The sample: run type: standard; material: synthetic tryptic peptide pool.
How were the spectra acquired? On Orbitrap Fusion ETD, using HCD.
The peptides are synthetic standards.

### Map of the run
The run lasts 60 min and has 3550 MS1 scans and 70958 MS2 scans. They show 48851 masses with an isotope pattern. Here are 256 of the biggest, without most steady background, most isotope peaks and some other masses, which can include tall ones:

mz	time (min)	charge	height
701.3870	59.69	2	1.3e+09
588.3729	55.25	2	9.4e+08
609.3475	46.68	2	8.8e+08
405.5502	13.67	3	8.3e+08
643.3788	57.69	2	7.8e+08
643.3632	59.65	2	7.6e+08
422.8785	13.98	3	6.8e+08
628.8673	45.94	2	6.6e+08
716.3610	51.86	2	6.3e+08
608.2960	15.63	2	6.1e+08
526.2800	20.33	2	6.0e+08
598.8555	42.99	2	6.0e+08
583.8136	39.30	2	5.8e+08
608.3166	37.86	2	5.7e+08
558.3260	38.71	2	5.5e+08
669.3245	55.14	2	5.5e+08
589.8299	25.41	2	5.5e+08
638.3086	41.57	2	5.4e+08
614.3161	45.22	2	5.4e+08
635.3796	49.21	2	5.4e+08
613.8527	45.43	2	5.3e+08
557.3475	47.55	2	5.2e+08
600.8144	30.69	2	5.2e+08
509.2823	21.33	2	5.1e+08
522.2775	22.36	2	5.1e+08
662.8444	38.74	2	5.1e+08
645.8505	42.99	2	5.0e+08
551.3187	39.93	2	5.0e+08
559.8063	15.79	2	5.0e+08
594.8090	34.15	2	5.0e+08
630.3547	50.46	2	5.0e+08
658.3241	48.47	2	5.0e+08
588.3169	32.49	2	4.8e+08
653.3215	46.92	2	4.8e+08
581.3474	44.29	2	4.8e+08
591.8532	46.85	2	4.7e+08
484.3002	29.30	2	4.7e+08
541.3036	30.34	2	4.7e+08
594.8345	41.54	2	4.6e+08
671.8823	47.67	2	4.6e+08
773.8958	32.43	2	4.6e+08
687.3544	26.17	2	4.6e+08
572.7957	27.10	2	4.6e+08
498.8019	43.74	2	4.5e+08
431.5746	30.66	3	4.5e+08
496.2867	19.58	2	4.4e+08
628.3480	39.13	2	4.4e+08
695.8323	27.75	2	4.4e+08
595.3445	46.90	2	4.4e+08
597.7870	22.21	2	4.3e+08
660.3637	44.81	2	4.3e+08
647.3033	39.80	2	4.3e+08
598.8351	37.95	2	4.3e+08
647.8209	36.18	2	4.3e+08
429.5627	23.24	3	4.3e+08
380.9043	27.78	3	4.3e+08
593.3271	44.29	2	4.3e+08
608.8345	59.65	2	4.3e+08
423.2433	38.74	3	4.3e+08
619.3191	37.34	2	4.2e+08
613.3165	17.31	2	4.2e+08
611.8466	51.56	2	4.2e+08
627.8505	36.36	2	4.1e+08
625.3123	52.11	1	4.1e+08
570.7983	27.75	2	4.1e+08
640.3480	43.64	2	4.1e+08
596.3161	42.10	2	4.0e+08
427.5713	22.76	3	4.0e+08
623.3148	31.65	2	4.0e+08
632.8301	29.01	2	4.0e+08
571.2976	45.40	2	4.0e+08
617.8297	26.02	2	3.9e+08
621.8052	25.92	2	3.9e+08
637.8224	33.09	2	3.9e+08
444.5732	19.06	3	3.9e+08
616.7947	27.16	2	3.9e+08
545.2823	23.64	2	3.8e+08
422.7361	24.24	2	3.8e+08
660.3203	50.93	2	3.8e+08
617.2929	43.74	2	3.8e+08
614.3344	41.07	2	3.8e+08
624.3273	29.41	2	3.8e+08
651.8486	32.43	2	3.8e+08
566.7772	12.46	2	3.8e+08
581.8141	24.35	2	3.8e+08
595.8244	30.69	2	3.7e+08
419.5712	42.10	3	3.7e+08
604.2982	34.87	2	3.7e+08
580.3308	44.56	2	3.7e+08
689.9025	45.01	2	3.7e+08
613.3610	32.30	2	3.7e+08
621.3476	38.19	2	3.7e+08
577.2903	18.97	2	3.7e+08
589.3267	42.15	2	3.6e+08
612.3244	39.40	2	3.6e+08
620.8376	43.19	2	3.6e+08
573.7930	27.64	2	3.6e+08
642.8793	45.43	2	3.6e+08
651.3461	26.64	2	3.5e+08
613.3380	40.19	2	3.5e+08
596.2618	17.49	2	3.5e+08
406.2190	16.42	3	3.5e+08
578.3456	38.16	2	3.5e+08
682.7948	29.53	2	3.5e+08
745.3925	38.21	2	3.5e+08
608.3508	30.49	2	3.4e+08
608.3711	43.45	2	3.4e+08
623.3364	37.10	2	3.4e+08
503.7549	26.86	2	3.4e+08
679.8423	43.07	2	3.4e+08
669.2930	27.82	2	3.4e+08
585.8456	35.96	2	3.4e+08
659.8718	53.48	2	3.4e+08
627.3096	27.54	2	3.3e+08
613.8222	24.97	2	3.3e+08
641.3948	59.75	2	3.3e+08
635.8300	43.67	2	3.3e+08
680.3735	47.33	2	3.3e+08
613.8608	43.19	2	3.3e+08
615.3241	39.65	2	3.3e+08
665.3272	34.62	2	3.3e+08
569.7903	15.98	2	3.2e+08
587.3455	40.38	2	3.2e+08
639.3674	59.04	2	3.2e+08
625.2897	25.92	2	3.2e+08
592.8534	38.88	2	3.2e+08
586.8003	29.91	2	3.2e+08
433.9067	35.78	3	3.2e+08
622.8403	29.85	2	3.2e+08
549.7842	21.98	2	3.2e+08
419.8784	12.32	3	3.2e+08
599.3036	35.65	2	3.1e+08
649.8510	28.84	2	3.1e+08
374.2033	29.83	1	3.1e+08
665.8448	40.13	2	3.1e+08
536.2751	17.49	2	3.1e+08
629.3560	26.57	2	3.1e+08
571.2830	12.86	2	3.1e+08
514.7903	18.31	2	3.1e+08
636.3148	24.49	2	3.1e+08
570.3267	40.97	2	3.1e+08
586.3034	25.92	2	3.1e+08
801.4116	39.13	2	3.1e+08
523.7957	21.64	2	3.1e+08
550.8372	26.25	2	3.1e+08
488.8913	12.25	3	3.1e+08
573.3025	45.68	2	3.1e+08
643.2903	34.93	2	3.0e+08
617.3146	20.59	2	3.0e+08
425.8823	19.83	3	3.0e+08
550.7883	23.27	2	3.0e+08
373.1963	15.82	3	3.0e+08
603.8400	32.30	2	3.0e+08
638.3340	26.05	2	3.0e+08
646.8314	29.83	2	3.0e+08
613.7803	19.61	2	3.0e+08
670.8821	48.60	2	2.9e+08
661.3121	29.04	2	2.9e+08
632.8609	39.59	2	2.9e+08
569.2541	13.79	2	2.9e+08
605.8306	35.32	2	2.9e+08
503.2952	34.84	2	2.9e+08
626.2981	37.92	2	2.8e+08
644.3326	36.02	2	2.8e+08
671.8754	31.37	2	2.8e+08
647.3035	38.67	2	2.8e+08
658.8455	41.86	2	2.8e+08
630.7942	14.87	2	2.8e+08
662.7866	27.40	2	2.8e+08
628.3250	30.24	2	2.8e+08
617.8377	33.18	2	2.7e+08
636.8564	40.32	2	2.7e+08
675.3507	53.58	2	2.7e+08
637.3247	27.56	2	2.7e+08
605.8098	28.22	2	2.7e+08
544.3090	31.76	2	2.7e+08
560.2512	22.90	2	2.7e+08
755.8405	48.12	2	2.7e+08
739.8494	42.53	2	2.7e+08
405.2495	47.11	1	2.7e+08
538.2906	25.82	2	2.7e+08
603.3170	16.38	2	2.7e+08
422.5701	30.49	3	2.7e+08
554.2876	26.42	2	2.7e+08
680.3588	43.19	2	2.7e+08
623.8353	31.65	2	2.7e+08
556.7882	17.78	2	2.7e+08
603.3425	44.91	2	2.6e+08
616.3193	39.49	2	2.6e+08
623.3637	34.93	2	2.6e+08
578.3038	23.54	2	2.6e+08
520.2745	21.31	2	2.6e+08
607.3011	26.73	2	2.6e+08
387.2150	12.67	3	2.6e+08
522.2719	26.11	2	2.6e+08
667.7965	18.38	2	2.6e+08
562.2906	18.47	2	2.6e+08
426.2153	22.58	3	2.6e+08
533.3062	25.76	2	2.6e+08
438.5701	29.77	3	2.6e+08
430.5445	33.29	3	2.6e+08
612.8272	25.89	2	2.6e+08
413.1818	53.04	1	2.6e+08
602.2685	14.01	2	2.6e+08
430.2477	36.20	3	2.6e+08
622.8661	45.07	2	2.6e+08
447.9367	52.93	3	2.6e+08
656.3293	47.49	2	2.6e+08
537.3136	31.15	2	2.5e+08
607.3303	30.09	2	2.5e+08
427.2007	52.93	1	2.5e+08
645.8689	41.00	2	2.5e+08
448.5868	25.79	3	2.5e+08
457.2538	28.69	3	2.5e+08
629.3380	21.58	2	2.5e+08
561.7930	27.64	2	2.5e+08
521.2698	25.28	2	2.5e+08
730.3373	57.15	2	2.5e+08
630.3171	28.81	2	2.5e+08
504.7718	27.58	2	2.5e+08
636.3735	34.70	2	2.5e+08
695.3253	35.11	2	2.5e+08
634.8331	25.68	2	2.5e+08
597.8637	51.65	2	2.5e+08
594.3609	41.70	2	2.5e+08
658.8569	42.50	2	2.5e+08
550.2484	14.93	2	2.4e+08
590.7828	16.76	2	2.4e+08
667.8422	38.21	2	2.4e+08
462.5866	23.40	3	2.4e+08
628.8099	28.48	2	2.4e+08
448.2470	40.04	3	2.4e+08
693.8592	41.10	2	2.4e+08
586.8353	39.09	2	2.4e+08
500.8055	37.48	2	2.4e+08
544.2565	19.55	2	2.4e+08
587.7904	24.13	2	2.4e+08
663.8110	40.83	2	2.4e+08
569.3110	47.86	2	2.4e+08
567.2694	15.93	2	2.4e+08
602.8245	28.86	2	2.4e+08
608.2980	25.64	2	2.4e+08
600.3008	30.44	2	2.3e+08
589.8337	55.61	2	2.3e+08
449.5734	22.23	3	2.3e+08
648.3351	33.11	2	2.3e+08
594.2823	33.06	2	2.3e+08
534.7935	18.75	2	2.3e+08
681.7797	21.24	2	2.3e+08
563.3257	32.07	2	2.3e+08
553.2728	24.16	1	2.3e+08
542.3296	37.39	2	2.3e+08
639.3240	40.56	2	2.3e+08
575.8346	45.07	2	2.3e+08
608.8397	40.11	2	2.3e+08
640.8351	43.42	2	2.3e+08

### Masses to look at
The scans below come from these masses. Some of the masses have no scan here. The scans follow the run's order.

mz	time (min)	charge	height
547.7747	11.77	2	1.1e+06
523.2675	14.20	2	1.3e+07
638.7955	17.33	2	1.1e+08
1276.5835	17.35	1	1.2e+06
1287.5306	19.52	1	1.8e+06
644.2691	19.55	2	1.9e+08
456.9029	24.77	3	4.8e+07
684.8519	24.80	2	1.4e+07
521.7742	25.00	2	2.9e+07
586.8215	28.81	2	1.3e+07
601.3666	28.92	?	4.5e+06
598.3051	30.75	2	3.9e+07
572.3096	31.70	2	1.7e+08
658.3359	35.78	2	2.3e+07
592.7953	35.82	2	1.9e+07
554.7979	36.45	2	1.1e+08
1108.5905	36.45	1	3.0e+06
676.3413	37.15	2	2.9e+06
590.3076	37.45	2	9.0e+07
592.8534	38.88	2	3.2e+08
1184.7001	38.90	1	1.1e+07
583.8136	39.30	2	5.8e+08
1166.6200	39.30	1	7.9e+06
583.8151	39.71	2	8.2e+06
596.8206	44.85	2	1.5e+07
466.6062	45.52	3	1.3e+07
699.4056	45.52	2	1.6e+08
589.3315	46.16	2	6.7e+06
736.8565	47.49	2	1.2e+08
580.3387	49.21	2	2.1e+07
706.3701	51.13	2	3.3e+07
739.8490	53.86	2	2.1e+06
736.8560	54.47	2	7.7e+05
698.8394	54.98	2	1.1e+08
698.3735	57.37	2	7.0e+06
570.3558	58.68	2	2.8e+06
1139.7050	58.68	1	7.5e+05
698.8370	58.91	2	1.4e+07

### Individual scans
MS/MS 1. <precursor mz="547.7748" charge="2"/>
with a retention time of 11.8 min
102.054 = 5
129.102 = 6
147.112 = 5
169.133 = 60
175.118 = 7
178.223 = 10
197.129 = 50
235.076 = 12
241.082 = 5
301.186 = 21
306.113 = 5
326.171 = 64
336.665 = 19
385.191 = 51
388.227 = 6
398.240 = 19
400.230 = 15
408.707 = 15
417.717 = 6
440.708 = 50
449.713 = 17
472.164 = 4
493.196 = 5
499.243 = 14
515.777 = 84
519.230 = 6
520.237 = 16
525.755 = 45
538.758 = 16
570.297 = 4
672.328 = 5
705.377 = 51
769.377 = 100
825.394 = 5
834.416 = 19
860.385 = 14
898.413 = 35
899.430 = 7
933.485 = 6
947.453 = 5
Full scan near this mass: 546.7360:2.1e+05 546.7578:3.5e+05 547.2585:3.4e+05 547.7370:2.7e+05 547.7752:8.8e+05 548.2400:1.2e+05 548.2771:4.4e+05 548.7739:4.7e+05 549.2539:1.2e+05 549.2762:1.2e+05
Matches: none found

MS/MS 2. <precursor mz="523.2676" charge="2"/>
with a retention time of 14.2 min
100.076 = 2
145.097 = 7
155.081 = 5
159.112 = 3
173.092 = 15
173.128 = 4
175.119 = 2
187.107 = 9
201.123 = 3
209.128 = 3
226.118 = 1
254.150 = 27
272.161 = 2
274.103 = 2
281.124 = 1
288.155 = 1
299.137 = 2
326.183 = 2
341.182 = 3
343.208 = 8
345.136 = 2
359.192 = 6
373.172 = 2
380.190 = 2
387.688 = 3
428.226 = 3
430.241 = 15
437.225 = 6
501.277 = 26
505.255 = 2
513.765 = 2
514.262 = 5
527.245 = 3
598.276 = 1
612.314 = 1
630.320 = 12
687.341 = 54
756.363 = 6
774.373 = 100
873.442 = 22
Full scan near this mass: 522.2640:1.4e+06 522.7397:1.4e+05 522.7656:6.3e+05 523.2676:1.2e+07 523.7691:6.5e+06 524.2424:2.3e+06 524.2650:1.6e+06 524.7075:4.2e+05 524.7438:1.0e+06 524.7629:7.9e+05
Matches:
- ATVSGEASPAR | secure, 99%
Fragment matches:
mz,ion
145.097,a2
155.081,b2-H2O
159.112,VS-CO internal
173.092,b2
173.128,TV-CO internal
175.119,y1
187.107,VS internal
201.123,TV internal
254.150,b3-H2O
272.161,b3
274.103,SGE internal
288.155,TVS internal
326.183,y3-NH3
341.182,b4-H2O
343.208,y3
345.136,SGEA internal
359.192,b4
373.172,VSGE internal
387.688,y8^2+
430.241,y4
437.225,y9^2+
501.277,y5
514.262,p-H2O^2+
527.245,b6-H2O
598.276,b7-H2O
612.314,y6-H2O
630.320,y6
687.341,y7
756.363,y8-H2O
774.373,y8
873.442,y9

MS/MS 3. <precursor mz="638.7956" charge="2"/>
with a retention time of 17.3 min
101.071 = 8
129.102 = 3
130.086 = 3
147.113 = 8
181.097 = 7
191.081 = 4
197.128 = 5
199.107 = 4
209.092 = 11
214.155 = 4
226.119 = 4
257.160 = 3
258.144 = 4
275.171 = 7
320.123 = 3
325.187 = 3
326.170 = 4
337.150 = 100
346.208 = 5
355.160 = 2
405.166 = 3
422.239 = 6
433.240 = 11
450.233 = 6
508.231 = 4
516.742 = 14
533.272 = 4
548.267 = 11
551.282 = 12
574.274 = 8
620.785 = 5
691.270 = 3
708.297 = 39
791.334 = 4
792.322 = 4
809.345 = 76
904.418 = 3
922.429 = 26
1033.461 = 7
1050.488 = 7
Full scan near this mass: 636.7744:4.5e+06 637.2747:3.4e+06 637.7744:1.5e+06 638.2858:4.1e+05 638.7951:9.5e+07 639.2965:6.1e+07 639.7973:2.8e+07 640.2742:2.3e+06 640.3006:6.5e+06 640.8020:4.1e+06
Matches:
- EPQLTC(+57.02)DSAQK | secure, 99%
Fragment matches:
mz,ion
101.071,imm(Q)
129.102,y1-H2O
130.086,y1-NH3
147.113,y1
199.107,a2
209.092,b2-H2O
226.119,PQ internal
257.160,y2-H2O
258.144,y2-NH3
275.171,y2
337.150,b3-H2O
346.208,y3
355.160,b3
433.240,y4
450.233,b4-H2O
516.742,y9-H2O^2+
548.267,y5
551.282,b5-H2O
574.274,y10^2+
691.270,y6-NH3
708.297,y6
791.334,y7-H2O
792.322,y7-NH3
809.345,y7
904.418,y8-H2O
922.429,y8
1033.461,y9-NH3
1050.488,y9

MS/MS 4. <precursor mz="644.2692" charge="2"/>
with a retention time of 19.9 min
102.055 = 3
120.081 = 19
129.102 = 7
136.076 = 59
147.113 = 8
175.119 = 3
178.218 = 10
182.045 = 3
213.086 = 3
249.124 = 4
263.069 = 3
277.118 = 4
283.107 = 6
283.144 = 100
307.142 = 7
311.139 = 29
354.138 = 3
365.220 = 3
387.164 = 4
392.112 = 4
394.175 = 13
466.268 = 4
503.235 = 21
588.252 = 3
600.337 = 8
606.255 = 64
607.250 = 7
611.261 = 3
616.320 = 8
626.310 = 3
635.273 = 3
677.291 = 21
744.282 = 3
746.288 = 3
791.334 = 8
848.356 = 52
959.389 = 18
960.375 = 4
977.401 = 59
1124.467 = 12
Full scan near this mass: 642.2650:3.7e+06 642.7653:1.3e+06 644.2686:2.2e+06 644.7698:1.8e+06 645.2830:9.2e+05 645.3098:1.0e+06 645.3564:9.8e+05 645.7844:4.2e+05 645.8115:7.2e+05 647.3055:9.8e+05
Matches:
- YFEGNAPDSC(+57.02)K | secure, 99%
Fragment matches:
mz,ion
102.055,imm(E)
120.081,imm(F)
129.102,y1-H2O
136.076,imm(Y)
147.113,y1
213.086,PD internal
249.124,FE-CO internal
277.118,FE internal
283.144,a2
307.142,y2
311.139,b2
387.164,y7-H2O^2+
394.175,y3
606.255,y5
607.250,y5 13C
677.291,y6
791.334,y7
848.356,y8
959.389,y9-H2O
960.375,y9-NH3
977.401,y9
1124.467,y10

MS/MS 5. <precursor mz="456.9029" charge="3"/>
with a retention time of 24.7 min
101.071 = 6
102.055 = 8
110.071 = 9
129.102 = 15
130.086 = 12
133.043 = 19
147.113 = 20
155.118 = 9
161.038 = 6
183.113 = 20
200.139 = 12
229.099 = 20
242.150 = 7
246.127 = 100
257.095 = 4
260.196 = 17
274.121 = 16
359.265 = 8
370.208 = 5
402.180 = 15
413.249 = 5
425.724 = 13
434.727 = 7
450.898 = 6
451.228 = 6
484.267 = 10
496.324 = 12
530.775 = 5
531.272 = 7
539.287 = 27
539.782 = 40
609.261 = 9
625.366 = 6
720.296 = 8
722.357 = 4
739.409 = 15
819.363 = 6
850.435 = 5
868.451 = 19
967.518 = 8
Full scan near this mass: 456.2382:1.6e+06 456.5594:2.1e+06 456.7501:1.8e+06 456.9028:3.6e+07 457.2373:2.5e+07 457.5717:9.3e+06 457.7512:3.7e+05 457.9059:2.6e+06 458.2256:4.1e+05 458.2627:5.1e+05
Matches:
- C(+57.02)LQVENEHVLK | secure, 99%
Fragment matches:
mz,ion
101.071,imm(Q)
102.055,imm(E)
110.071,imm(H)
129.102,y1-H2O
130.086,y1-NH3
133.043,a1
147.113,y1
242.150,LQ internal
246.127,a2
260.196,y2
274.121,b2
359.265,y3
370.208,y6^2+
402.180,b3
425.724,y7-H2O^2+
434.727,y7^2+
450.898,p-H2O^3+
451.228,p-NH3^3+
484.267,y8^2+
496.324,y4
539.287,y9-H2O^2+
539.782,y9-NH3^2+
625.366,y5
739.409,y6
850.435,y7-H2O
868.451,y7
967.518,y8

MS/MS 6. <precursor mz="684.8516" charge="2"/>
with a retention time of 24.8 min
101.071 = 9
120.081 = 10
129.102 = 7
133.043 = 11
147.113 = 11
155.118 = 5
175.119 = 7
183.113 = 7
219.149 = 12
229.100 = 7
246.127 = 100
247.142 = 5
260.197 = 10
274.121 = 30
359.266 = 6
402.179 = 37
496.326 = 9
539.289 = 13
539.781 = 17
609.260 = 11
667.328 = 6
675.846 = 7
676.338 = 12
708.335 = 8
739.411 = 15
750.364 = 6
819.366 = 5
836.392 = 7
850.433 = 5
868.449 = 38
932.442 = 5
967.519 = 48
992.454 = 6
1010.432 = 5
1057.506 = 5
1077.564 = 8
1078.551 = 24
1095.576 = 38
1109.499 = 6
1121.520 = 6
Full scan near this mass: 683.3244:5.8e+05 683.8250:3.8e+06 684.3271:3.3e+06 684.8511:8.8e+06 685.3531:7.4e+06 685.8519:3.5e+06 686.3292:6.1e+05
The same neutral mass as scan 5, at another charge and at about the same time. Shared peaks include scan 5's b3, y1, y2, y3, y4, y6, y7 and y8.
Matches:
- C(+57.02)LQVENEHVLK | secure, 99%
Fragment matches:
mz,ion
101.071,imm(Q)
129.102,y1-H2O
133.043,a1
147.113,y1
246.127,a2
260.197,y2
274.121,b2
359.266,y3
402.179,b3
496.326,y4
539.289,y9-H2O^2+
539.781,y9-NH3^2+
675.846,p-H2O^2+
676.338,p-NH3^2+
739.411,y6
850.433,y7-H2O
868.449,y7
967.519,y8
1010.432,b8
1077.564,y9-H2O
1078.551,y9-NH3
1095.576,y9
1109.499,b9

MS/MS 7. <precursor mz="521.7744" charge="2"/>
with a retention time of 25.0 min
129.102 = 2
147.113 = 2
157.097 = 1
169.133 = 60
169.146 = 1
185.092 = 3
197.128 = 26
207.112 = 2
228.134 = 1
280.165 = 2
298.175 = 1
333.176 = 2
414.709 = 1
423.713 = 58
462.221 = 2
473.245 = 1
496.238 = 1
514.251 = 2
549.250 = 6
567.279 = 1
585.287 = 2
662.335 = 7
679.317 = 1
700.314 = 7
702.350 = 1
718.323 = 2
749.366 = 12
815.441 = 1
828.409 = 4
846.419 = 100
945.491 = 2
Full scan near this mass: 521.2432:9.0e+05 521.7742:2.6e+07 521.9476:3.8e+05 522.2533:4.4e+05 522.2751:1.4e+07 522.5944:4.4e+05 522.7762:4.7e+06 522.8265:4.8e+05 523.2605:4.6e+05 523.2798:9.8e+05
Matches:
- PVPSLSEADK | secure, 99%
Fragment matches:
mz,ion
129.102,y1-H2O
147.113,y1
157.097,PS-CO internal
169.133,a2
185.092,PS internal
197.128,b2
280.165,PSL-H2O internal
298.175,PSL internal
333.176,y3
414.709,y8-H2O^2+
423.713,y8^2+
462.221,y4
473.245,y9^2+
514.251,PSLSE internal
549.250,y5
585.287,PSLSEA internal
662.335,y6
749.366,y7
828.409,y8-H2O
846.419,y8
945.491,y9

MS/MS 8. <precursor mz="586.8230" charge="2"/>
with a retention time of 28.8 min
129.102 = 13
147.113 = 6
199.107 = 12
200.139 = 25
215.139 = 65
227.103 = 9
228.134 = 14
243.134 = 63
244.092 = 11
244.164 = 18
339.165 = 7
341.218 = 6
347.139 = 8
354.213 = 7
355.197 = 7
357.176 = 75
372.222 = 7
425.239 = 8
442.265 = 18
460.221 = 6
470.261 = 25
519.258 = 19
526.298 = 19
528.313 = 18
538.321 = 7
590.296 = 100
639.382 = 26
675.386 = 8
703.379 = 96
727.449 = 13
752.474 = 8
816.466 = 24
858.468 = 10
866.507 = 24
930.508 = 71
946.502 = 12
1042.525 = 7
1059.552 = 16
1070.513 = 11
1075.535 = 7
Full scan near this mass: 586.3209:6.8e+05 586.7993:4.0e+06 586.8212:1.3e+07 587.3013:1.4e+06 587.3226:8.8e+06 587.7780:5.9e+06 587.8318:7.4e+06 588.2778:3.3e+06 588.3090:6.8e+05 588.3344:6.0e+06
Matches:
- IENLIAM(+15.99)QPK | secure, 99%
Fragment matches:
mz,ion
129.102,y1-H2O
147.113,y1
200.139,NL-CO internal
215.139,a2
228.134,NL internal
243.134,b2
244.092,EN internal
244.164,y2
339.165,b3-H2O
341.218,NLI internal
347.139,AM(+15.99)Q internal
354.213,y3-H2O
355.197,y3-NH3
357.176,b3
372.222,y3
442.265,a4
460.221,IAM(+15.99)Q internal
470.261,b4
519.258,y4
526.298,y5-CH4SO
590.296,y5
639.382,y6-CH4SO
703.379,y6
752.474,y7-CH4SO
816.466,y7
866.507,y8-CH4SO
930.508,y8
1042.525,y9-NH3
1059.552,y9

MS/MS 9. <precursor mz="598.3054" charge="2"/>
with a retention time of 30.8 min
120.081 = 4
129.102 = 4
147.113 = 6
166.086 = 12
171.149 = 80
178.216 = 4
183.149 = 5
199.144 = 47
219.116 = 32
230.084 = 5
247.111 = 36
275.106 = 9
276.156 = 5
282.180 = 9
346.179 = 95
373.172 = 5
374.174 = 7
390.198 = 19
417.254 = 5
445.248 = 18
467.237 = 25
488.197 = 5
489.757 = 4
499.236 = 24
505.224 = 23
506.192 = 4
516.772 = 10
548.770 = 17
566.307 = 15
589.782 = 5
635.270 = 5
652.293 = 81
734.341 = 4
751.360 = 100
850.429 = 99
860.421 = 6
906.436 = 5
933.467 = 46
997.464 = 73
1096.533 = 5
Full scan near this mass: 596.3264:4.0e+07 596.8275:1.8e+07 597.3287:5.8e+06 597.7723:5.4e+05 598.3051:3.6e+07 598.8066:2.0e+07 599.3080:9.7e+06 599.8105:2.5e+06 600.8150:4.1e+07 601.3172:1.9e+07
Matches:
- VVM(+15.99)VVFDNEK | secure, 99%
Fragment matches:
mz,ion
120.081,imm(F)
129.102,y1-H2O
147.113,y1
171.149,a2
199.144,b2
219.116,VM(+15.99)-CO internal
247.111,VM(+15.99) internal
276.156,y2
282.180,b3-CH4SO
346.179,b3
373.172,y3-NH3
390.198,y3
417.254,a4
445.248,b4
467.237,y8-CH4SO^2+
488.197,y4-NH3
499.236,y8^2+
505.224,y4
506.192,FDNE internal
516.772,y9-CH4SO^2+
548.770,y9^2+
566.307,p-CH4SO^2+
635.270,y5-NH3
652.293,y5
734.341,y6-NH3
751.360,y6
850.429,y7
933.467,y8-CH4SO
997.464,y8
1096.533,y9

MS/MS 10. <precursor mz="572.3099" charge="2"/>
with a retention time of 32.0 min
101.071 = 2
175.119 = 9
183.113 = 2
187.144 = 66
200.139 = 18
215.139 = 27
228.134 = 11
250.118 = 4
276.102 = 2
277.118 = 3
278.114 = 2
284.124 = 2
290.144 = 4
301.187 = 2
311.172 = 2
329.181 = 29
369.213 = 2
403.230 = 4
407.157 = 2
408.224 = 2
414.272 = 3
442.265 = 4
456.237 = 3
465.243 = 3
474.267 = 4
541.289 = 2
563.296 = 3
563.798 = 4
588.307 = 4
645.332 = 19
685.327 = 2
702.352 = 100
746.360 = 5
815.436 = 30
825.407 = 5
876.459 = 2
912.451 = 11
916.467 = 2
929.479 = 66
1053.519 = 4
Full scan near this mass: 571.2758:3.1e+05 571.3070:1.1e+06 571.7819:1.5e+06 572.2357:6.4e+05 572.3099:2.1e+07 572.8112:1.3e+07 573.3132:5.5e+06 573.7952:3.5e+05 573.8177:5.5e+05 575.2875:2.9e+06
Matches:
- TLNLGGNALDR | secure, 99%
Fragment matches:
mz,ion
175.119,y1
187.144,a2
200.139,LN-CO internal
215.139,b2
228.134,LN internal
290.144,y2
301.187,a3
311.172,b3-H2O
329.181,b3
403.230,y3
408.224,y8^2+
414.272,a4
442.265,b4
456.237,y9-H2O^2+
465.243,y9^2+
474.267,y4
563.798,p-NH3^2+
588.307,y5
645.332,y6
685.327,y7-NH3
702.352,y7
815.436,y8
912.451,y9-NH3
929.479,y9

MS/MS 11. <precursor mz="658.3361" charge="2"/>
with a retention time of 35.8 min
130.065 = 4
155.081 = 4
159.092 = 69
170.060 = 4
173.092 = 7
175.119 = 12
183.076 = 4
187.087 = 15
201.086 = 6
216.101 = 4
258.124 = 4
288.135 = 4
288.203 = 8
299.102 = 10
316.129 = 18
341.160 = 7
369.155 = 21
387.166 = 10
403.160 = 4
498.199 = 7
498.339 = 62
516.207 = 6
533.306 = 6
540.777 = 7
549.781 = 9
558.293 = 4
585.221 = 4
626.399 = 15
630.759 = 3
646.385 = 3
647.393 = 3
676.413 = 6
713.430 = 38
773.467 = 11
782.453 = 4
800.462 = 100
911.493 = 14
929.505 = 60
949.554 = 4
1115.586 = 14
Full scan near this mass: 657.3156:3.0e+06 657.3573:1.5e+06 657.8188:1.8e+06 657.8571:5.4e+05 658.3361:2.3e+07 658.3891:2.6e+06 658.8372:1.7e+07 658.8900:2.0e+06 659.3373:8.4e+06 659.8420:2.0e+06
Matches:
- EAWESSQPLLR | secure, 99%
Fragment matches:
mz,ion
159.092,imm(W)
173.092,a2
175.119,y1
183.076,b2-H2O
201.086,b2
216.101,SQ internal
258.124,AW internal
288.135,WE-CO internal
288.203,y2
316.129,WE internal
369.155,b3-H2O
387.166,b3
403.160,WES internal
498.199,b4-H2O
498.339,y4
516.207,b4
549.781,y9-NH3^2+
558.293,y9^2+
626.399,y5
713.430,y6
782.453,y7-H2O
800.462,y7
911.493,y8-H2O
929.505,y8
1115.586,y9

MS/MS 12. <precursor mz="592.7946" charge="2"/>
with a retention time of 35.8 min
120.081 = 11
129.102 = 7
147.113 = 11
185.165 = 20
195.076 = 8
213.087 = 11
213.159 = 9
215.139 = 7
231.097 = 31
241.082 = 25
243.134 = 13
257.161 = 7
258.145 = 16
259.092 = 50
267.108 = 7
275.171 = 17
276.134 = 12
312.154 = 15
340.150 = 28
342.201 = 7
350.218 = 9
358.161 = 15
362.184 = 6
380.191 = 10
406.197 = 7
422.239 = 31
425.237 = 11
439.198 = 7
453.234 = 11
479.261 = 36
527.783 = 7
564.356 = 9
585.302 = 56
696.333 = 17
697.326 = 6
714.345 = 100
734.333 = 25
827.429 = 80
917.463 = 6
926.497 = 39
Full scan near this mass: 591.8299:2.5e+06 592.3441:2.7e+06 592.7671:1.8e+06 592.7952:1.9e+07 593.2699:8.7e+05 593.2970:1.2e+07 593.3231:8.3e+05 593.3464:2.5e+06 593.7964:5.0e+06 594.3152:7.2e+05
Matches:
- EEVIEYFQK | secure, 99%
Fragment matches:
mz,ion
120.081,imm(F)
129.102,y1-H2O
147.113,y1
185.165,VI-CO internal
213.159,VI internal
215.139,IE-CO internal
231.097,a2
241.082,b2-H2O
243.134,IE internal
257.161,y2-H2O
258.145,y2-NH3
259.092,b2
275.171,y2
276.134,FQ internal
340.150,b3-H2O
342.201,EVI internal
358.161,b3
406.197,IEY internal
422.239,y3
439.198,YFQ internal
453.234,b4-H2O
585.302,y4
696.333,y5-H2O
697.326,y5-H2O 13C
714.345,y5
827.429,y6
926.497,y7

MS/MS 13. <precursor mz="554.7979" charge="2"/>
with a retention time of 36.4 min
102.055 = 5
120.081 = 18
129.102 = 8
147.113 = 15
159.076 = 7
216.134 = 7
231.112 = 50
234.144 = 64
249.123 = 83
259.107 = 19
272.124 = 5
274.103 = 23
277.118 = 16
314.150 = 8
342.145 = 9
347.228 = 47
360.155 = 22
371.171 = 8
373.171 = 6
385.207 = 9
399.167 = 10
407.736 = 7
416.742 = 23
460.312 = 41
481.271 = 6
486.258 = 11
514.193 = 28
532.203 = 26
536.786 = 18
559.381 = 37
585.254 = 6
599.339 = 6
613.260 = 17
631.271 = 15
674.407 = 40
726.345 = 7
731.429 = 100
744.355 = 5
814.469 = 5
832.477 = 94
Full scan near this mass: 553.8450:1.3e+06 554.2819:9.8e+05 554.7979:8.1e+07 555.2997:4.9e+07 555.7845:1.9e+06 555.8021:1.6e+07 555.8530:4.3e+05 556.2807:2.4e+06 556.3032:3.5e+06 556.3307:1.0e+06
Matches:
- EFTGDVLLSK | secure, 99%
Fragment matches:
mz,ion
102.055,a1
120.081,imm(F)
129.102,y1-H2O
147.113,y1
159.076,TG internal
216.134,y2-H2O
234.144,y2
249.123,a2
259.107,b2-H2O
272.124,GDV internal
274.103,TGD internal
277.118,b2
347.228,y3
360.155,b3-H2O
373.171,TGDV internal
385.207,GDVL internal
407.736,y8-H2O^2+
416.742,y8^2+
460.312,y4
481.271,y9-H2O^2+
532.203,b5-H2O
559.381,y5
631.271,b6-H2O
674.407,y6
731.429,y7
744.355,b7-H2O
814.469,y8-H2O
832.477,y8

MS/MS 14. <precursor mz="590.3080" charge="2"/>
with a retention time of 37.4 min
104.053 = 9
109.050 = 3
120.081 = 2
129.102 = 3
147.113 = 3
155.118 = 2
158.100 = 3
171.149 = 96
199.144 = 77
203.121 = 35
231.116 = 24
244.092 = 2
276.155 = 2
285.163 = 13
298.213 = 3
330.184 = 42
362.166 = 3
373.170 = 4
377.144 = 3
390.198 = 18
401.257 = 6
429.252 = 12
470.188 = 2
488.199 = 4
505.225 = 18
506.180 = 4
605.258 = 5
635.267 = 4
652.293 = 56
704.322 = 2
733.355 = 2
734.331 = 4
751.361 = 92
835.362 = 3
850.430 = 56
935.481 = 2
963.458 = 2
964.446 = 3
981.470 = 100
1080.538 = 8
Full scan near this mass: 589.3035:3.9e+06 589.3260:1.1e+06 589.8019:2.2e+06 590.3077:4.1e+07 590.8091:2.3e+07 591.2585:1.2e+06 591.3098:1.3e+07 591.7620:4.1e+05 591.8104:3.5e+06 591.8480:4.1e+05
Against scan 9, the neutral mass is about 15.99 Da lighter. Shared peaks include that scan's b2, y1, y2, y3, y4, y5, y6 and y7. Moved by the same mass: that scan's b3 to 330.184, b4 to 429.252, y8 to 981.470, y9 to 1080.538.
Matches:
- VVMVVFDNEK | secure, 99%
Fragment matches:
mz,ion
104.053,imm(M)
120.081,imm(F)
129.102,y1-H2O
147.113,y1
171.149,a2
199.144,b2
203.121,VM-CO internal
231.116,VM internal
244.092,NE internal
276.155,y2
330.184,b3
362.166,VFD internal
373.170,y3-NH3
377.144,FDN internal
390.198,y3
401.257,a4
429.252,b4
488.199,y4-NH3
505.225,y4
506.180,FDNE internal
635.267,y5-NH3
652.293,y5
733.355,y6-H2O
734.331,y6-NH3
751.361,y6
850.430,y7
963.458,y8-H2O
964.446,y8-NH3
981.470,y8
1080.538,y9

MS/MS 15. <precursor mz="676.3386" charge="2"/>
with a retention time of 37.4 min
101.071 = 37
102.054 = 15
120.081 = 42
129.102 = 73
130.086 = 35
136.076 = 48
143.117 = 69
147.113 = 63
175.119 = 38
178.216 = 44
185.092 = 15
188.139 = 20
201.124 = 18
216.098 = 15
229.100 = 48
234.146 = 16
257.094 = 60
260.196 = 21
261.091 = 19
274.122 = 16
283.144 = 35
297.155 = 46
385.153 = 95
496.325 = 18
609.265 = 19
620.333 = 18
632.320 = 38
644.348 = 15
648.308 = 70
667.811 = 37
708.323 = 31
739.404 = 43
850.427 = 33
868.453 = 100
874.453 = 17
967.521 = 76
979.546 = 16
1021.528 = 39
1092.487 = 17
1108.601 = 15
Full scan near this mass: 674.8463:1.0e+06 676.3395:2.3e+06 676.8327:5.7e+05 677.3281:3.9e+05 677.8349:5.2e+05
Against scan 5, this peptide measures about 17.02 Da lighter. Recurring here: that scan's y1, y2, y4, y6, y7 and y8. Moved by the same mass: that scan's b2 to 257.094, b3 to 385.153.
Matches:
- C(+39.99)LQVENEHVLK | favoured, 75%
Fragment matches:
mz,ion
101.071,imm(Q)
102.054,imm(E)
129.102,y1-H2O
130.086,y1-NH3
147.113,y1
229.100,a2
257.094,b2
260.196,y2
385.153,b3
496.325,y4
739.404,y6
868.453,y7
967.521,y8
1092.487,b9

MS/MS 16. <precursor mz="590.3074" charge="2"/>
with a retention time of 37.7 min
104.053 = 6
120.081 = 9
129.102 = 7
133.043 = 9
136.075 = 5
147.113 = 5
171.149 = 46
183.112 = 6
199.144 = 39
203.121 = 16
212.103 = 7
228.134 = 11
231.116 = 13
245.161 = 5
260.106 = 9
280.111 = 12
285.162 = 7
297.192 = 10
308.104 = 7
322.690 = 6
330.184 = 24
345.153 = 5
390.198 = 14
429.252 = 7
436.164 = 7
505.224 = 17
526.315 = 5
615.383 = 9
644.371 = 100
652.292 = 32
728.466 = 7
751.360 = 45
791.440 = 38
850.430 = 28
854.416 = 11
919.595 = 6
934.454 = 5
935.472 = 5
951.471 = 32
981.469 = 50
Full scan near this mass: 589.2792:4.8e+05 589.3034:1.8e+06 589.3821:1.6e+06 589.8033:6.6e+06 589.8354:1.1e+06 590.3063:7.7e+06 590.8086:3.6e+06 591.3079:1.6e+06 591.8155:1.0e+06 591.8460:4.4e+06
The same precursor as scan 14 and at about the same time. The peaks in common include that scan's b4, y1, y3, y4, y5, y6, y7 and y8.
Matches:
- VVMVVFDNEK | secure, 99%
Fragment matches:
mz,ion
104.053,imm(M)
120.081,imm(F)
129.102,y1-H2O
147.113,y1
171.149,a2
199.144,b2
203.121,VM-CO internal
231.116,VM internal
330.184,b3
390.198,y3
429.252,b4
505.224,y4
652.292,y5
751.360,y6
850.430,y7
981.469,y8

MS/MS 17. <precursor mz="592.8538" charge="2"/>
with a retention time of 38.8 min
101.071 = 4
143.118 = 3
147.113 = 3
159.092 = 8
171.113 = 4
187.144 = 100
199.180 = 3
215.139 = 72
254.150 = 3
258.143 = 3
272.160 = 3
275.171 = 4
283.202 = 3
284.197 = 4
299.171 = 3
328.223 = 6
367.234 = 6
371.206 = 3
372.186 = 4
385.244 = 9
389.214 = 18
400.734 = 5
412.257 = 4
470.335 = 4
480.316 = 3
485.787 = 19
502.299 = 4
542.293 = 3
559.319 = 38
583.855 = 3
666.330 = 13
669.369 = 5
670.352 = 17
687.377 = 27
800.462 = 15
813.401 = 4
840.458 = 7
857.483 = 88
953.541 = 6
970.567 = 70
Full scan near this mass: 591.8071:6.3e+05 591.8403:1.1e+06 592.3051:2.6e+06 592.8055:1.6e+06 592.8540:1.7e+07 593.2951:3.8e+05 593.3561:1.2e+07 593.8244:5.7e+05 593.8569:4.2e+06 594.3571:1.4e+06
Matches:
- TLLGLQGLNQK | secure, 99%
Fragment matches:
mz,ion
101.071,imm(Q)
143.118,LG-CO internal
147.113,y1
171.113,LG internal
187.144,a2
215.139,b2
258.143,y2-NH3
275.171,y2
284.197,LLG internal
299.171,GLQ internal
328.223,b3
367.234,b4-H2O
371.206,y3-H2O
372.186,y3-NH3
385.244,b4
389.214,y3
400.734,y7^2+
412.257,LGLQ internal
480.316,b5-H2O
485.787,y9^2+
502.299,y4
542.293,y5-NH3
559.319,y5
670.352,y6-NH3
687.377,y6
800.462,y7
840.458,y8-NH3
857.483,y8
953.541,y9-NH3
970.567,y9

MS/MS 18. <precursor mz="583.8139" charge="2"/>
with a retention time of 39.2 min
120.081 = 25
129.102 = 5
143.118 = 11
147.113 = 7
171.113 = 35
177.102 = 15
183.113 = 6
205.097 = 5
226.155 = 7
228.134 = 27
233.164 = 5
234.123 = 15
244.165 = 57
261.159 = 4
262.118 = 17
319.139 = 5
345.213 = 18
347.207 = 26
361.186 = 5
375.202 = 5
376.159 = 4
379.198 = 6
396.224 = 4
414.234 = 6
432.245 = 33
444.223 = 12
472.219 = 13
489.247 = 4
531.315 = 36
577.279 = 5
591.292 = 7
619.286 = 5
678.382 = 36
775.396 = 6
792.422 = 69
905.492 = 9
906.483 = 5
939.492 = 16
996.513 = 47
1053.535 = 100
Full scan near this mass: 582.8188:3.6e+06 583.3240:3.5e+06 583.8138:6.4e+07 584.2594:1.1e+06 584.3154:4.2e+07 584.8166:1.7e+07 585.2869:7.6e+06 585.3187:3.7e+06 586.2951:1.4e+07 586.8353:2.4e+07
Matches:
- LGGFNFVSTPK | secure, 99%
Fragment matches:
mz,ion
120.081,imm(F)
129.102,y1-H2O
143.118,a2
147.113,y1
171.113,b2
177.102,GF-CO internal
205.097,GF internal
226.155,y2-H2O
228.134,b3
234.123,FN-CO internal
244.165,y2
262.118,FN internal
319.139,GFN internal
345.213,y3
347.207,a4
361.186,NFV internal
375.202,b4
376.159,GGFN internal
414.234,y4-H2O
432.245,y4
472.219,b5-NH3
489.247,b5
531.315,y5
619.286,b6-NH3
678.382,y6
775.396,y7-NH3
792.422,y7
939.492,y8
996.513,y9
1053.535,y10

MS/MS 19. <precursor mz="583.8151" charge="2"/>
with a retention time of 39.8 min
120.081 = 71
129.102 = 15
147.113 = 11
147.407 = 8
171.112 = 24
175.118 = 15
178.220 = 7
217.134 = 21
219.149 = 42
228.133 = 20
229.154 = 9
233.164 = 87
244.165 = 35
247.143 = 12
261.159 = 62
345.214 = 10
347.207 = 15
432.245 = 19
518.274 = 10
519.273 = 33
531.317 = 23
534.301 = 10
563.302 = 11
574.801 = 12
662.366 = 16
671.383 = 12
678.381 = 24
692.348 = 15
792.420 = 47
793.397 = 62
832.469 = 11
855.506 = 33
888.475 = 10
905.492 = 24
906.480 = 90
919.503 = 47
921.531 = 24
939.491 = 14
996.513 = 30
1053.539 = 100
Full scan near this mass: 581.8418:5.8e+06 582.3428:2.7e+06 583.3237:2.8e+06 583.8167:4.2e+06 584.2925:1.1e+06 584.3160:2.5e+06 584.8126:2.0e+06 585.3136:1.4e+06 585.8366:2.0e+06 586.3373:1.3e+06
Same precursor as scan 18. Shared peaks include that scan's y3, y4, y5, y6, y7, y8, y9 and y10.
Matches:
- LGGFNFVSTPK | secure, 99%
Fragment matches:
mz,ion
120.081,imm(F)
129.102,y1-H2O
147.113,y1
171.112,b2
228.133,b3
244.165,y2
345.214,y3
432.245,y4
531.317,y5
574.801,p-H2O^2+
678.381,y6
792.420,y7
939.491,y8
996.513,y9
1053.539,y10

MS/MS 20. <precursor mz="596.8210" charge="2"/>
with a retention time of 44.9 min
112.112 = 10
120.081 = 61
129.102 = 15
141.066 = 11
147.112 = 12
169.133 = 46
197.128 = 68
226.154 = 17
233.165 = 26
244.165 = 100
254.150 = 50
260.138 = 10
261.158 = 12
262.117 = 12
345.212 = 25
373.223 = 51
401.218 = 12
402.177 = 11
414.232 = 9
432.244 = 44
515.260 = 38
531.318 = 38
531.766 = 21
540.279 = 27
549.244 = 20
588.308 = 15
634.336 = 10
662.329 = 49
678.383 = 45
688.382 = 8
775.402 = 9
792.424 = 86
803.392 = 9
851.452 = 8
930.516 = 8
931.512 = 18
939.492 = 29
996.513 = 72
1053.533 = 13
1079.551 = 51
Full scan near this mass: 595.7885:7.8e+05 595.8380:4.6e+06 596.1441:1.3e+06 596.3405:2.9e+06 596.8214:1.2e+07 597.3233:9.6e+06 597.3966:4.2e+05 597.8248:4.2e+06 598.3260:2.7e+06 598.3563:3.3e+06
Relative to scan 19, this peptide measures about 26.01 Da heavier. Shared peaks include scan 19's y3, y4, y5, y6, y7, y8, y9 and y10. Shifted by that mass: scan 19's b2 to 197.128, b3 to 254.150.
Matches:
- (+26.02)-LGGFNFVSTPK | probable, 85%
Fragment matches:
mz,ion
112.112,a1
120.081,imm(F)
129.102,y1-H2O
147.112,y1
169.133,a2
197.128,b2
226.154,a3
244.165,y2
254.150,b3
262.117,FN internal
345.212,y3
373.223,a4
401.218,b4
414.232,y4-H2O
432.244,y4
515.260,b5
531.318,y5
588.308,p-NH3^2+
634.336,a6
662.329,b6
678.383,y6
775.402,y7-NH3
792.424,y7
939.492,y8
996.513,y9
1053.533,y10

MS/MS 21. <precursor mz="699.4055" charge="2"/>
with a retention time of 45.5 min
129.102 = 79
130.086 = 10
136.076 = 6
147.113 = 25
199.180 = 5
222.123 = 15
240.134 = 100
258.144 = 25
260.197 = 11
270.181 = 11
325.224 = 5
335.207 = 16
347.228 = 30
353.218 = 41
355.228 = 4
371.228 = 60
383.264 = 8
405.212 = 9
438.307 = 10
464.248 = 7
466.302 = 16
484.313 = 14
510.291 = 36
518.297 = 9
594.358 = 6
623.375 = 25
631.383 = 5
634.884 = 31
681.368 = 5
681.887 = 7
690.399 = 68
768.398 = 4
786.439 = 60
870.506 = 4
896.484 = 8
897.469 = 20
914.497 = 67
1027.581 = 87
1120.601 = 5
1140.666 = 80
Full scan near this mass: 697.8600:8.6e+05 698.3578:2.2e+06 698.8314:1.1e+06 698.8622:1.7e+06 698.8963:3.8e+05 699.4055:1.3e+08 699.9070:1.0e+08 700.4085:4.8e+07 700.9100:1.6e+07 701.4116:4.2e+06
Matches:
- EKLLQYLYSLK | secure, 99%
Fragment matches:
mz,ion
129.102,y1-H2O
130.086,y1-NH3
136.076,imm(Y)
147.113,y1
240.134,b2-H2O
258.144,b2
260.197,y2
347.228,y3
353.218,b3-H2O
355.228,LLQ internal
371.228,b3
405.212,LQY internal
466.302,b4-H2O
484.313,b4
510.291,y4
518.297,LLQY internal
594.358,b5-H2O
623.375,y5
634.884,y10^2+
690.399,p-H2O^2+
786.439,y6
870.506,b7-H2O
896.484,y7-H2O
897.469,y7-NH3
914.497,y7
1027.581,y8
1120.601,b9-H2O
1140.666,y9

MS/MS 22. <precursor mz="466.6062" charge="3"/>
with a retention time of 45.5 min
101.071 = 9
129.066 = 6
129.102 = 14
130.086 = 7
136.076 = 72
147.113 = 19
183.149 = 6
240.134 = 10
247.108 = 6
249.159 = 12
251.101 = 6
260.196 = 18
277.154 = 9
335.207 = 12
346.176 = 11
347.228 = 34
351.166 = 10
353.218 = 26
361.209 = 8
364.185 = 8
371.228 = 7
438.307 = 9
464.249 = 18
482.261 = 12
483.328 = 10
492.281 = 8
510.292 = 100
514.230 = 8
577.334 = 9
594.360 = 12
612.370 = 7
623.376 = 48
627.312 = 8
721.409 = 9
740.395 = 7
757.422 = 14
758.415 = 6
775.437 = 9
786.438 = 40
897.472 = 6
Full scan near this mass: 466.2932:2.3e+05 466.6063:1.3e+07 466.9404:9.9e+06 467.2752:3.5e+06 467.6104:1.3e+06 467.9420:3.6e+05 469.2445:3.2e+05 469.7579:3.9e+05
The same neutral mass as scan 21, in a different charge state and at about the same time. Shared peaks include scan 21's b3, y1, y2, y3, y4, y5 and y6.
Matches:
- EKLLQYLYSLK | secure, 99%
Fragment matches:
mz,ion
101.071,imm(Q)
129.102,y1-H2O
130.086,y1-NH3
136.076,imm(Y)
147.113,y1
240.134,b2-H2O
249.159,YL-CO internal
251.101,YS internal
260.196,y2
277.154,YL internal
346.176,LYS-H2O internal
347.228,y3
353.218,b3-H2O
364.185,LYS internal
371.228,b3
483.328,KLLQ internal
492.281,y4-H2O
510.292,y4
594.360,b5-H2O
612.370,b5
623.376,y5
757.422,b6-H2O
758.415,b6-H2O 13C
775.437,b6
786.438,y6
897.472,y7-NH3

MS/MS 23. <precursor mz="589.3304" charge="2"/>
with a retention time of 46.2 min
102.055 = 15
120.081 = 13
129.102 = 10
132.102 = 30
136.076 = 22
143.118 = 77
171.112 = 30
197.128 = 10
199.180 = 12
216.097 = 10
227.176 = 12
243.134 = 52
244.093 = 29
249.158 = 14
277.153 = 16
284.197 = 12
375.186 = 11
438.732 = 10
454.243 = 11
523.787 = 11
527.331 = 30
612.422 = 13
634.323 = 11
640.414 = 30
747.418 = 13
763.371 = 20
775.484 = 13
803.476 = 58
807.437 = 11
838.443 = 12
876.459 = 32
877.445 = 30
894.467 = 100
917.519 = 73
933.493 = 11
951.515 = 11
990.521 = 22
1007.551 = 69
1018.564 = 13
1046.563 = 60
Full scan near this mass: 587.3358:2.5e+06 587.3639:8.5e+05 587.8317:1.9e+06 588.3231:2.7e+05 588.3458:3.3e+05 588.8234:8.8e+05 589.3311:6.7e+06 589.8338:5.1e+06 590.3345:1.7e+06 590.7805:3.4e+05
Matches:
- GLISRIYNEL | secure, 99%
Fragment matches:
mz,ion
102.055,imm(E)
132.102,y1
136.076,imm(Y)
143.118,a2
171.112,b2
199.180,LI-CO internal
216.097,NE-CO internal
227.176,LI internal
243.134,y2-H2O
244.093,NE internal
249.158,IY-CO internal
277.153,IY internal
284.197,b3
375.186,y3
438.732,y7-H2O^2+
523.787,b9^2+
527.331,b5
612.422,a6
640.414,b6
775.484,a7
803.476,b7
807.437,y6
876.459,y7-H2O
877.445,y7-NH3
894.467,y7
917.519,b8
990.521,y8-NH3
1007.551,y8
1018.564,a9
1046.563,b9

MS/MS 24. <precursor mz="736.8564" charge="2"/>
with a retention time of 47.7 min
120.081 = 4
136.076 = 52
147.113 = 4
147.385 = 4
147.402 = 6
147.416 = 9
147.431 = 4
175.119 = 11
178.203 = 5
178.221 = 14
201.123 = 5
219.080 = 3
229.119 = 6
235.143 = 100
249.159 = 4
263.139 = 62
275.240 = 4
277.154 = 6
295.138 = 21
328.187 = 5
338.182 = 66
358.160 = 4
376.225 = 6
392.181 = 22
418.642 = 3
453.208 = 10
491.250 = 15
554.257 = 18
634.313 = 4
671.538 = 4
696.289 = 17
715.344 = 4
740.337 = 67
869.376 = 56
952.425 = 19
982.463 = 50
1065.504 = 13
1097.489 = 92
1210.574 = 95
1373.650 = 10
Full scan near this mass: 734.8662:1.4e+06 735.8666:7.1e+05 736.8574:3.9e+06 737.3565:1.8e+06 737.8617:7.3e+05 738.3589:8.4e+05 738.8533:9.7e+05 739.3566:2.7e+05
Matches:
- VYLDLEWTDYR | secure, 99%
Fragment matches:
mz,ion
136.076,imm(Y)
175.119,y1
201.123,LD-CO internal
229.119,LD internal
235.143,a2
249.159,YL-CO internal
263.139,b2
277.154,YL internal
338.182,y2
358.160,DLE internal
376.225,b3
392.181,YLD internal
453.208,y3
491.250,b4
554.257,y4
740.337,y5
869.376,y6
982.463,y7
1097.489,y8
1210.574,y9

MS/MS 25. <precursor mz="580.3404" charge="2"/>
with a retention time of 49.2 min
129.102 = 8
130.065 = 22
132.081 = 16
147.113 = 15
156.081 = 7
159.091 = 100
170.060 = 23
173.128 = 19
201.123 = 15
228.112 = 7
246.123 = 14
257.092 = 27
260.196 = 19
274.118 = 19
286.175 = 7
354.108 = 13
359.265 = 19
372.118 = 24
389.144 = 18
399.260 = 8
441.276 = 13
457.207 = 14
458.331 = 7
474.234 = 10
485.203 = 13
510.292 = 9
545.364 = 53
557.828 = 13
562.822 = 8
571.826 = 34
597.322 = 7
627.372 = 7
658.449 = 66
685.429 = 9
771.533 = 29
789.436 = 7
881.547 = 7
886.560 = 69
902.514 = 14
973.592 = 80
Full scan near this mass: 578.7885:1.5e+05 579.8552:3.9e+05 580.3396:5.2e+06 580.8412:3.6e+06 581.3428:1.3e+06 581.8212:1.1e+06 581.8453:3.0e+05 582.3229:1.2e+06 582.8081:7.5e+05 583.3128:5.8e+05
Matches:
- WSDIISVVIK | secure, 99%
Fragment matches:
mz,ion
129.102,y1-H2O
147.113,y1
159.091,imm(W)
173.128,IS-CO internal
201.123,IS internal
246.123,a2
260.196,y2
274.118,b2
286.175,SVV internal
359.265,y3
389.144,b3
399.260,ISVV internal
458.331,y4
545.364,y5
571.826,p-NH3^2+
658.449,y6
771.533,y7
886.560,y8
973.592,y9

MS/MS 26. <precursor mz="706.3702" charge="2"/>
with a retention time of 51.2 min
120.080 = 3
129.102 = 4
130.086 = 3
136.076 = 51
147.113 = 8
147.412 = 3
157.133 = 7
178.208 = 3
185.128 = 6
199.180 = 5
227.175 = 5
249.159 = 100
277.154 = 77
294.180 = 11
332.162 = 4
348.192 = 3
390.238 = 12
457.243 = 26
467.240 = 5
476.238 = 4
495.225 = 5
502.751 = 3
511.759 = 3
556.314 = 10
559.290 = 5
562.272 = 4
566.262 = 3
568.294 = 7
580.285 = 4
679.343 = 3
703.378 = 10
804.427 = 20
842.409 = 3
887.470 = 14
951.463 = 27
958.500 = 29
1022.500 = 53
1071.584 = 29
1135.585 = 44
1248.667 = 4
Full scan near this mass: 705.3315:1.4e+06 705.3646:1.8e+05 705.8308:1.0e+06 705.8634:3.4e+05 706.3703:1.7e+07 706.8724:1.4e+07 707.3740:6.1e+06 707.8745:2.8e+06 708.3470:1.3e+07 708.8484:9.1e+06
Matches:
- YLLAM(+15.99)TFVYFK | secure, 99%
Fragment matches:
mz,ion
120.080,imm(F)
129.102,y1-H2O
130.086,y1-NH3
136.076,imm(Y)
147.113,y1
157.133,LA-CO internal
185.128,LA internal
199.180,LL-CO internal
227.175,LL internal
249.159,a2
277.154,b2
294.180,y2
332.162,LAM(+15.99) internal
348.192,TFV internal
390.238,b3
457.243,y3
476.238,y7^2+
495.225,M(+15.99)TFV internal
502.751,y8-H2O^2+
556.314,y4
559.290,y9-H2O^2+
568.294,y9^2+
703.378,y5
804.427,y6
887.470,y7-CH4SO
951.463,y7
958.500,y8-CH4SO
1022.500,y8
1071.584,y9-CH4SO
1135.585,y9
1248.667,y10

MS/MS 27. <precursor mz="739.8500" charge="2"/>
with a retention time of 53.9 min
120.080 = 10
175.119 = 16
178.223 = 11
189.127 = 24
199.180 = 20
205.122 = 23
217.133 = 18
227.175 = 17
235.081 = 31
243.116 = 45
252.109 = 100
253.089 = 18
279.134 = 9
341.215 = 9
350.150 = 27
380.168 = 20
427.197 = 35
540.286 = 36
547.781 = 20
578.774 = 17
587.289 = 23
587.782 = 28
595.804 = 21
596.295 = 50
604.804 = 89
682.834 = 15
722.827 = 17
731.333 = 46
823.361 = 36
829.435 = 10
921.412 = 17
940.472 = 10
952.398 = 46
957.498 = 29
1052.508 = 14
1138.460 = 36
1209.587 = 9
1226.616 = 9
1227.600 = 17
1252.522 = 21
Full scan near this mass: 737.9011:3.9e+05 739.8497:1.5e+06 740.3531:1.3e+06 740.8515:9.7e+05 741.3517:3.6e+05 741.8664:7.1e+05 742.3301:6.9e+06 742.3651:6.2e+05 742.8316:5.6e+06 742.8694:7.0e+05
Matches:
- LLNWEEFDEQR | secure, 99%
Fragment matches:
mz,ion
120.080,imm(F)
175.119,y1
199.180,a2
227.175,b2
341.215,b3
731.333,p-NH3^2+
823.361,y6
952.398,y7
1252.522,y9

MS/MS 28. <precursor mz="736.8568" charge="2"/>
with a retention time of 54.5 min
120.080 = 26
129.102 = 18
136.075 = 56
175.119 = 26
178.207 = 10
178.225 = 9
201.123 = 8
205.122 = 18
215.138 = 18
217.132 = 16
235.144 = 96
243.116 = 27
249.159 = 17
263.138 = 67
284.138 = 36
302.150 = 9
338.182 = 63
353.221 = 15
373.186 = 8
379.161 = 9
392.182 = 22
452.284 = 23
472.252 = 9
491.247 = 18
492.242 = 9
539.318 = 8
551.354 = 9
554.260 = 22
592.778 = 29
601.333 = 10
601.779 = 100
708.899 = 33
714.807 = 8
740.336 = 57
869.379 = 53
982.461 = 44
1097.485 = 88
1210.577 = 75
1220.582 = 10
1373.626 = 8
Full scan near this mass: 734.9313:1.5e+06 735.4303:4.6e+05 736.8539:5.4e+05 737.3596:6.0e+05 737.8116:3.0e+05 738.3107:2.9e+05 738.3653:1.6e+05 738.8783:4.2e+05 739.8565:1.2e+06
Same precursor as scan 24, but 7 min later. Recurring here: scan 24's y1, y2, y4, y5, y6, y7, y8 and y9.
Matches:
- VYLDLEWTDYR | secure, 99%
Fragment matches:
mz,ion
136.075,imm(Y)
175.119,y1
235.144,a2
263.138,b2
338.182,y2
392.182,YLD internal
491.247,b4
492.242,b4 13C
554.260,y4
740.336,y5
869.379,y6
982.461,y7
1097.485,y8
1210.577,y9
1373.626,y10

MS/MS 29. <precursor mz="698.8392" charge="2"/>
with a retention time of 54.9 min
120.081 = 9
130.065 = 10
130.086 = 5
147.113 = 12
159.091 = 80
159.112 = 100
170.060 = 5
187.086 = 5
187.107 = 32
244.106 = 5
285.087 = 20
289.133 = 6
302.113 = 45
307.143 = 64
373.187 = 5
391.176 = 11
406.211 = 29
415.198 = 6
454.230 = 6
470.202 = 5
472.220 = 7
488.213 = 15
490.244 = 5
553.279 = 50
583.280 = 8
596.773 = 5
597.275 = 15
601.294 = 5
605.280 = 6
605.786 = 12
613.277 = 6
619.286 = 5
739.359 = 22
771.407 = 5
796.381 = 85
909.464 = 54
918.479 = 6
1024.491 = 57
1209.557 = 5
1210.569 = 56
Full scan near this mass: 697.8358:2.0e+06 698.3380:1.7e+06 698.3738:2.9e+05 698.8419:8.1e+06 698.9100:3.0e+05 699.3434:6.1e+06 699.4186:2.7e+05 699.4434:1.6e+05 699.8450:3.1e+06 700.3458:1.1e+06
Matches:
- SVWDLGWFVC(+57.02)K | secure, 99%
Fragment matches:
mz,ion
120.081,imm(F)
130.086,y1-NH3
147.113,y1
159.091,imm(W)
159.112,a2
187.107,b2
244.106,GW internal
289.133,y2-H2O
302.113,WD internal
307.143,y2
373.187,b3
391.176,GWF internal
406.211,y3
415.198,WDL internal
470.202,b4-H2O
472.220,WDLG internal
488.213,b4
490.244,GWFV internal
553.279,y4
597.275,y9-NH3^2+
601.294,b5
605.786,y9^2+
739.359,y5
796.381,y6
909.464,y7
1024.491,y8
1210.569,y9

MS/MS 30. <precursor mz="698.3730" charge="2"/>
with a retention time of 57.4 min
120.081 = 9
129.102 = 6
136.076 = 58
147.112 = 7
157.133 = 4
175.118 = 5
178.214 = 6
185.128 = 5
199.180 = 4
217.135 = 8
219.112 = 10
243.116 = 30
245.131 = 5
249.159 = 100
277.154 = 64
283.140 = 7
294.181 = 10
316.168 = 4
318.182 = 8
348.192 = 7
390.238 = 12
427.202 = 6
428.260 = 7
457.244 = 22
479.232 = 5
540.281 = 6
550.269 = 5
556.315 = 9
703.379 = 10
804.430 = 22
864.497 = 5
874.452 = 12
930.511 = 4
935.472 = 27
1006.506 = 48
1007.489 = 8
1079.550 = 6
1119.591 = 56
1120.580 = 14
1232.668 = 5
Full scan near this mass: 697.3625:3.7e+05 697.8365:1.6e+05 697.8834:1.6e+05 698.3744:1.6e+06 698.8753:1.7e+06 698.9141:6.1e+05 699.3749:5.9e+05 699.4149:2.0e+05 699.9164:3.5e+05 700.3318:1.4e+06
Compared with scan 26, this peptide measures about 15.99 Da lighter. Recurring here: scan 26's b2, b3, y1, y2, y3, y4, y5 and y6. Shifted by that mass: scan 26's y7 to 935.472, y8 to 1006.506, y9 to 1119.591, y10 to 1232.668.
Matches:
- YLLAMTFVYFK | secure, 99%
Fragment matches:
mz,ion
120.081,imm(F)
129.102,y1-H2O
136.076,imm(Y)
147.112,y1
157.133,LA-CO internal
185.128,LA internal
249.159,a2
277.154,b2
294.181,y2
316.168,LAM internal
348.192,TFV internal
390.238,b3
457.244,y3
479.232,MTFV internal
556.315,y4
703.379,y5
804.430,y6
935.472,y7
1006.506,y8
1119.591,y9
1120.580,y9 13C
1232.668,y10

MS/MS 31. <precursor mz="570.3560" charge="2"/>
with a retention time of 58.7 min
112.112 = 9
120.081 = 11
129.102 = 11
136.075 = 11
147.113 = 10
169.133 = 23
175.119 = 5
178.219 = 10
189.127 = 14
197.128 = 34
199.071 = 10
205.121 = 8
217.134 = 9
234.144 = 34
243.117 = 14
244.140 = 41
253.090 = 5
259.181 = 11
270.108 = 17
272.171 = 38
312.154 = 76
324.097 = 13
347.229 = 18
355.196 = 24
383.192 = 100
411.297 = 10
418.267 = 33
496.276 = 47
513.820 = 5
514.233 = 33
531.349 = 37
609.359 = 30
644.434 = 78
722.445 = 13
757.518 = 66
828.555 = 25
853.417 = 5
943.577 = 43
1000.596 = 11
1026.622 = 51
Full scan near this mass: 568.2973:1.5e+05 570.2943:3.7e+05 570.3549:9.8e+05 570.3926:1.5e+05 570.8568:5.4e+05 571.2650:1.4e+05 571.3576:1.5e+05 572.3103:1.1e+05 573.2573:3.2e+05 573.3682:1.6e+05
Matches:
- (+26.02)-IGDALLLAISK | probable, 85%
Fragment matches:
mz,ion
112.112,a1
129.102,y1-H2O
147.113,y1
169.133,a2
197.128,b2
234.144,y2
312.154,b3
347.229,y3
355.196,a4
383.192,b4
411.297,ALLL internal
418.267,y4
496.276,b5
531.349,y5
609.359,b6
644.434,y6
722.445,b7
757.518,y7
828.555,y8
943.577,y9
1000.596,y10

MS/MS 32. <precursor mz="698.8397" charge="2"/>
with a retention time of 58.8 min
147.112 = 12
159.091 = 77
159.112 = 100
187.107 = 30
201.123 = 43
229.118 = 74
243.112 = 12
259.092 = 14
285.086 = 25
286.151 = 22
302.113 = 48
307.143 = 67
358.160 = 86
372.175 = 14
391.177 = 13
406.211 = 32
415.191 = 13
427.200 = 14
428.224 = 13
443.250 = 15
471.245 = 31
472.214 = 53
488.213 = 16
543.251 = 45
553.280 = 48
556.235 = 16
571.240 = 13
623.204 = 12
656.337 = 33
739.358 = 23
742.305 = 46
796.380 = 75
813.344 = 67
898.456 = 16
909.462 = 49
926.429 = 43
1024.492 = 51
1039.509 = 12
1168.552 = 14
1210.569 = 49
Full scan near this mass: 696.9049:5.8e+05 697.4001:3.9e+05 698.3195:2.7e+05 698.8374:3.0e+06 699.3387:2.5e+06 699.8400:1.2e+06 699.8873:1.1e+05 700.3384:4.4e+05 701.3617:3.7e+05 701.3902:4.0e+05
The same precursor as scan 29, but 4 min later. The peaks in common include that scan's y2, y3, y4, y5, y6, y7, y8 and y9.
Matches:
- SVWDLGWFVC(+57.02)K | secure, 99%
Fragment matches:
mz,ion
147.112,y1
159.091,imm(W)
159.112,a2
187.107,b2
201.123,DL-CO internal
229.118,DL internal
286.151,VW internal
302.113,WD internal
307.143,y2
391.177,GWF internal
406.211,y3
415.191,WDL internal
472.214,WDLG internal
488.213,b4
553.280,y4
739.358,y5
796.380,y6
909.462,y7
1024.492,y8
1210.569,y9

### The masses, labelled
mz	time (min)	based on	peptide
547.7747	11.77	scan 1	unknown
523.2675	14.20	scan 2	ATVSGEASPAR
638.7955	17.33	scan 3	EPQLTC(+57.02)DSAQK
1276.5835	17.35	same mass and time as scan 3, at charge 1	EPQLTC(+57.02)DSAQK
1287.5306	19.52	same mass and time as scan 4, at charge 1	YFEGNAPDSC(+57.02)K
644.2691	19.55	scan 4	YFEGNAPDSC(+57.02)K
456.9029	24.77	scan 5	C(+57.02)LQVENEHVLK
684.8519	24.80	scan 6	C(+57.02)LQVENEHVLK
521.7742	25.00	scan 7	PVPSLSEADK
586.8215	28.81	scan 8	IENLIAM(+15.99)QPK
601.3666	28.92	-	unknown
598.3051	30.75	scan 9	VVM(+15.99)VVFDNEK
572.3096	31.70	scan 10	TLNLGGNALDR
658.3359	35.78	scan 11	EAWESSQPLLR
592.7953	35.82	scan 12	EEVIEYFQK
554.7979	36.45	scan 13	EFTGDVLLSK
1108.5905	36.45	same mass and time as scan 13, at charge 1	EFTGDVLLSK
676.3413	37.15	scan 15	C(+39.99)LQVENEHVLK (uncertain)
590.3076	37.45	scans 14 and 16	VVMVVFDNEK
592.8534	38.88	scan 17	TLLGLQGLNQK
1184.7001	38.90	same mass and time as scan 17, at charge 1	TLLGLQGLNQK
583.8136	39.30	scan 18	LGGFNFVSTPK
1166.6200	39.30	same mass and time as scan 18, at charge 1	LGGFNFVSTPK
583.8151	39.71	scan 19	LGGFNFVSTPK
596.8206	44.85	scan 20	(+26.02)-LGGFNFVSTPK
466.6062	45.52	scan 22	EKLLQYLYSLK
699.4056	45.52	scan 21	EKLLQYLYSLK
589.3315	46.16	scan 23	GLISRIYNEL
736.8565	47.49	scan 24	VYLDLEWTDYR
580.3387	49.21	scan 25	WSDIISVVIK
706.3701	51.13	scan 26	YLLAM(+15.99)TFVYFK
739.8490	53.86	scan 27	LLNWEEFDEQR
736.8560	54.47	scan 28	VYLDLEWTDYR
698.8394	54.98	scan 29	SVWDLGWFVC(+57.02)K
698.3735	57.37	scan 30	YLLAMTFVYFK
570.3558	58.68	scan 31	(+26.02)-IGDALLLAISK
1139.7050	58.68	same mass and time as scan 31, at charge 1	(+26.02)-IGDALLLAISK
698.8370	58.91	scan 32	SVWDLGWFVC(+57.02)K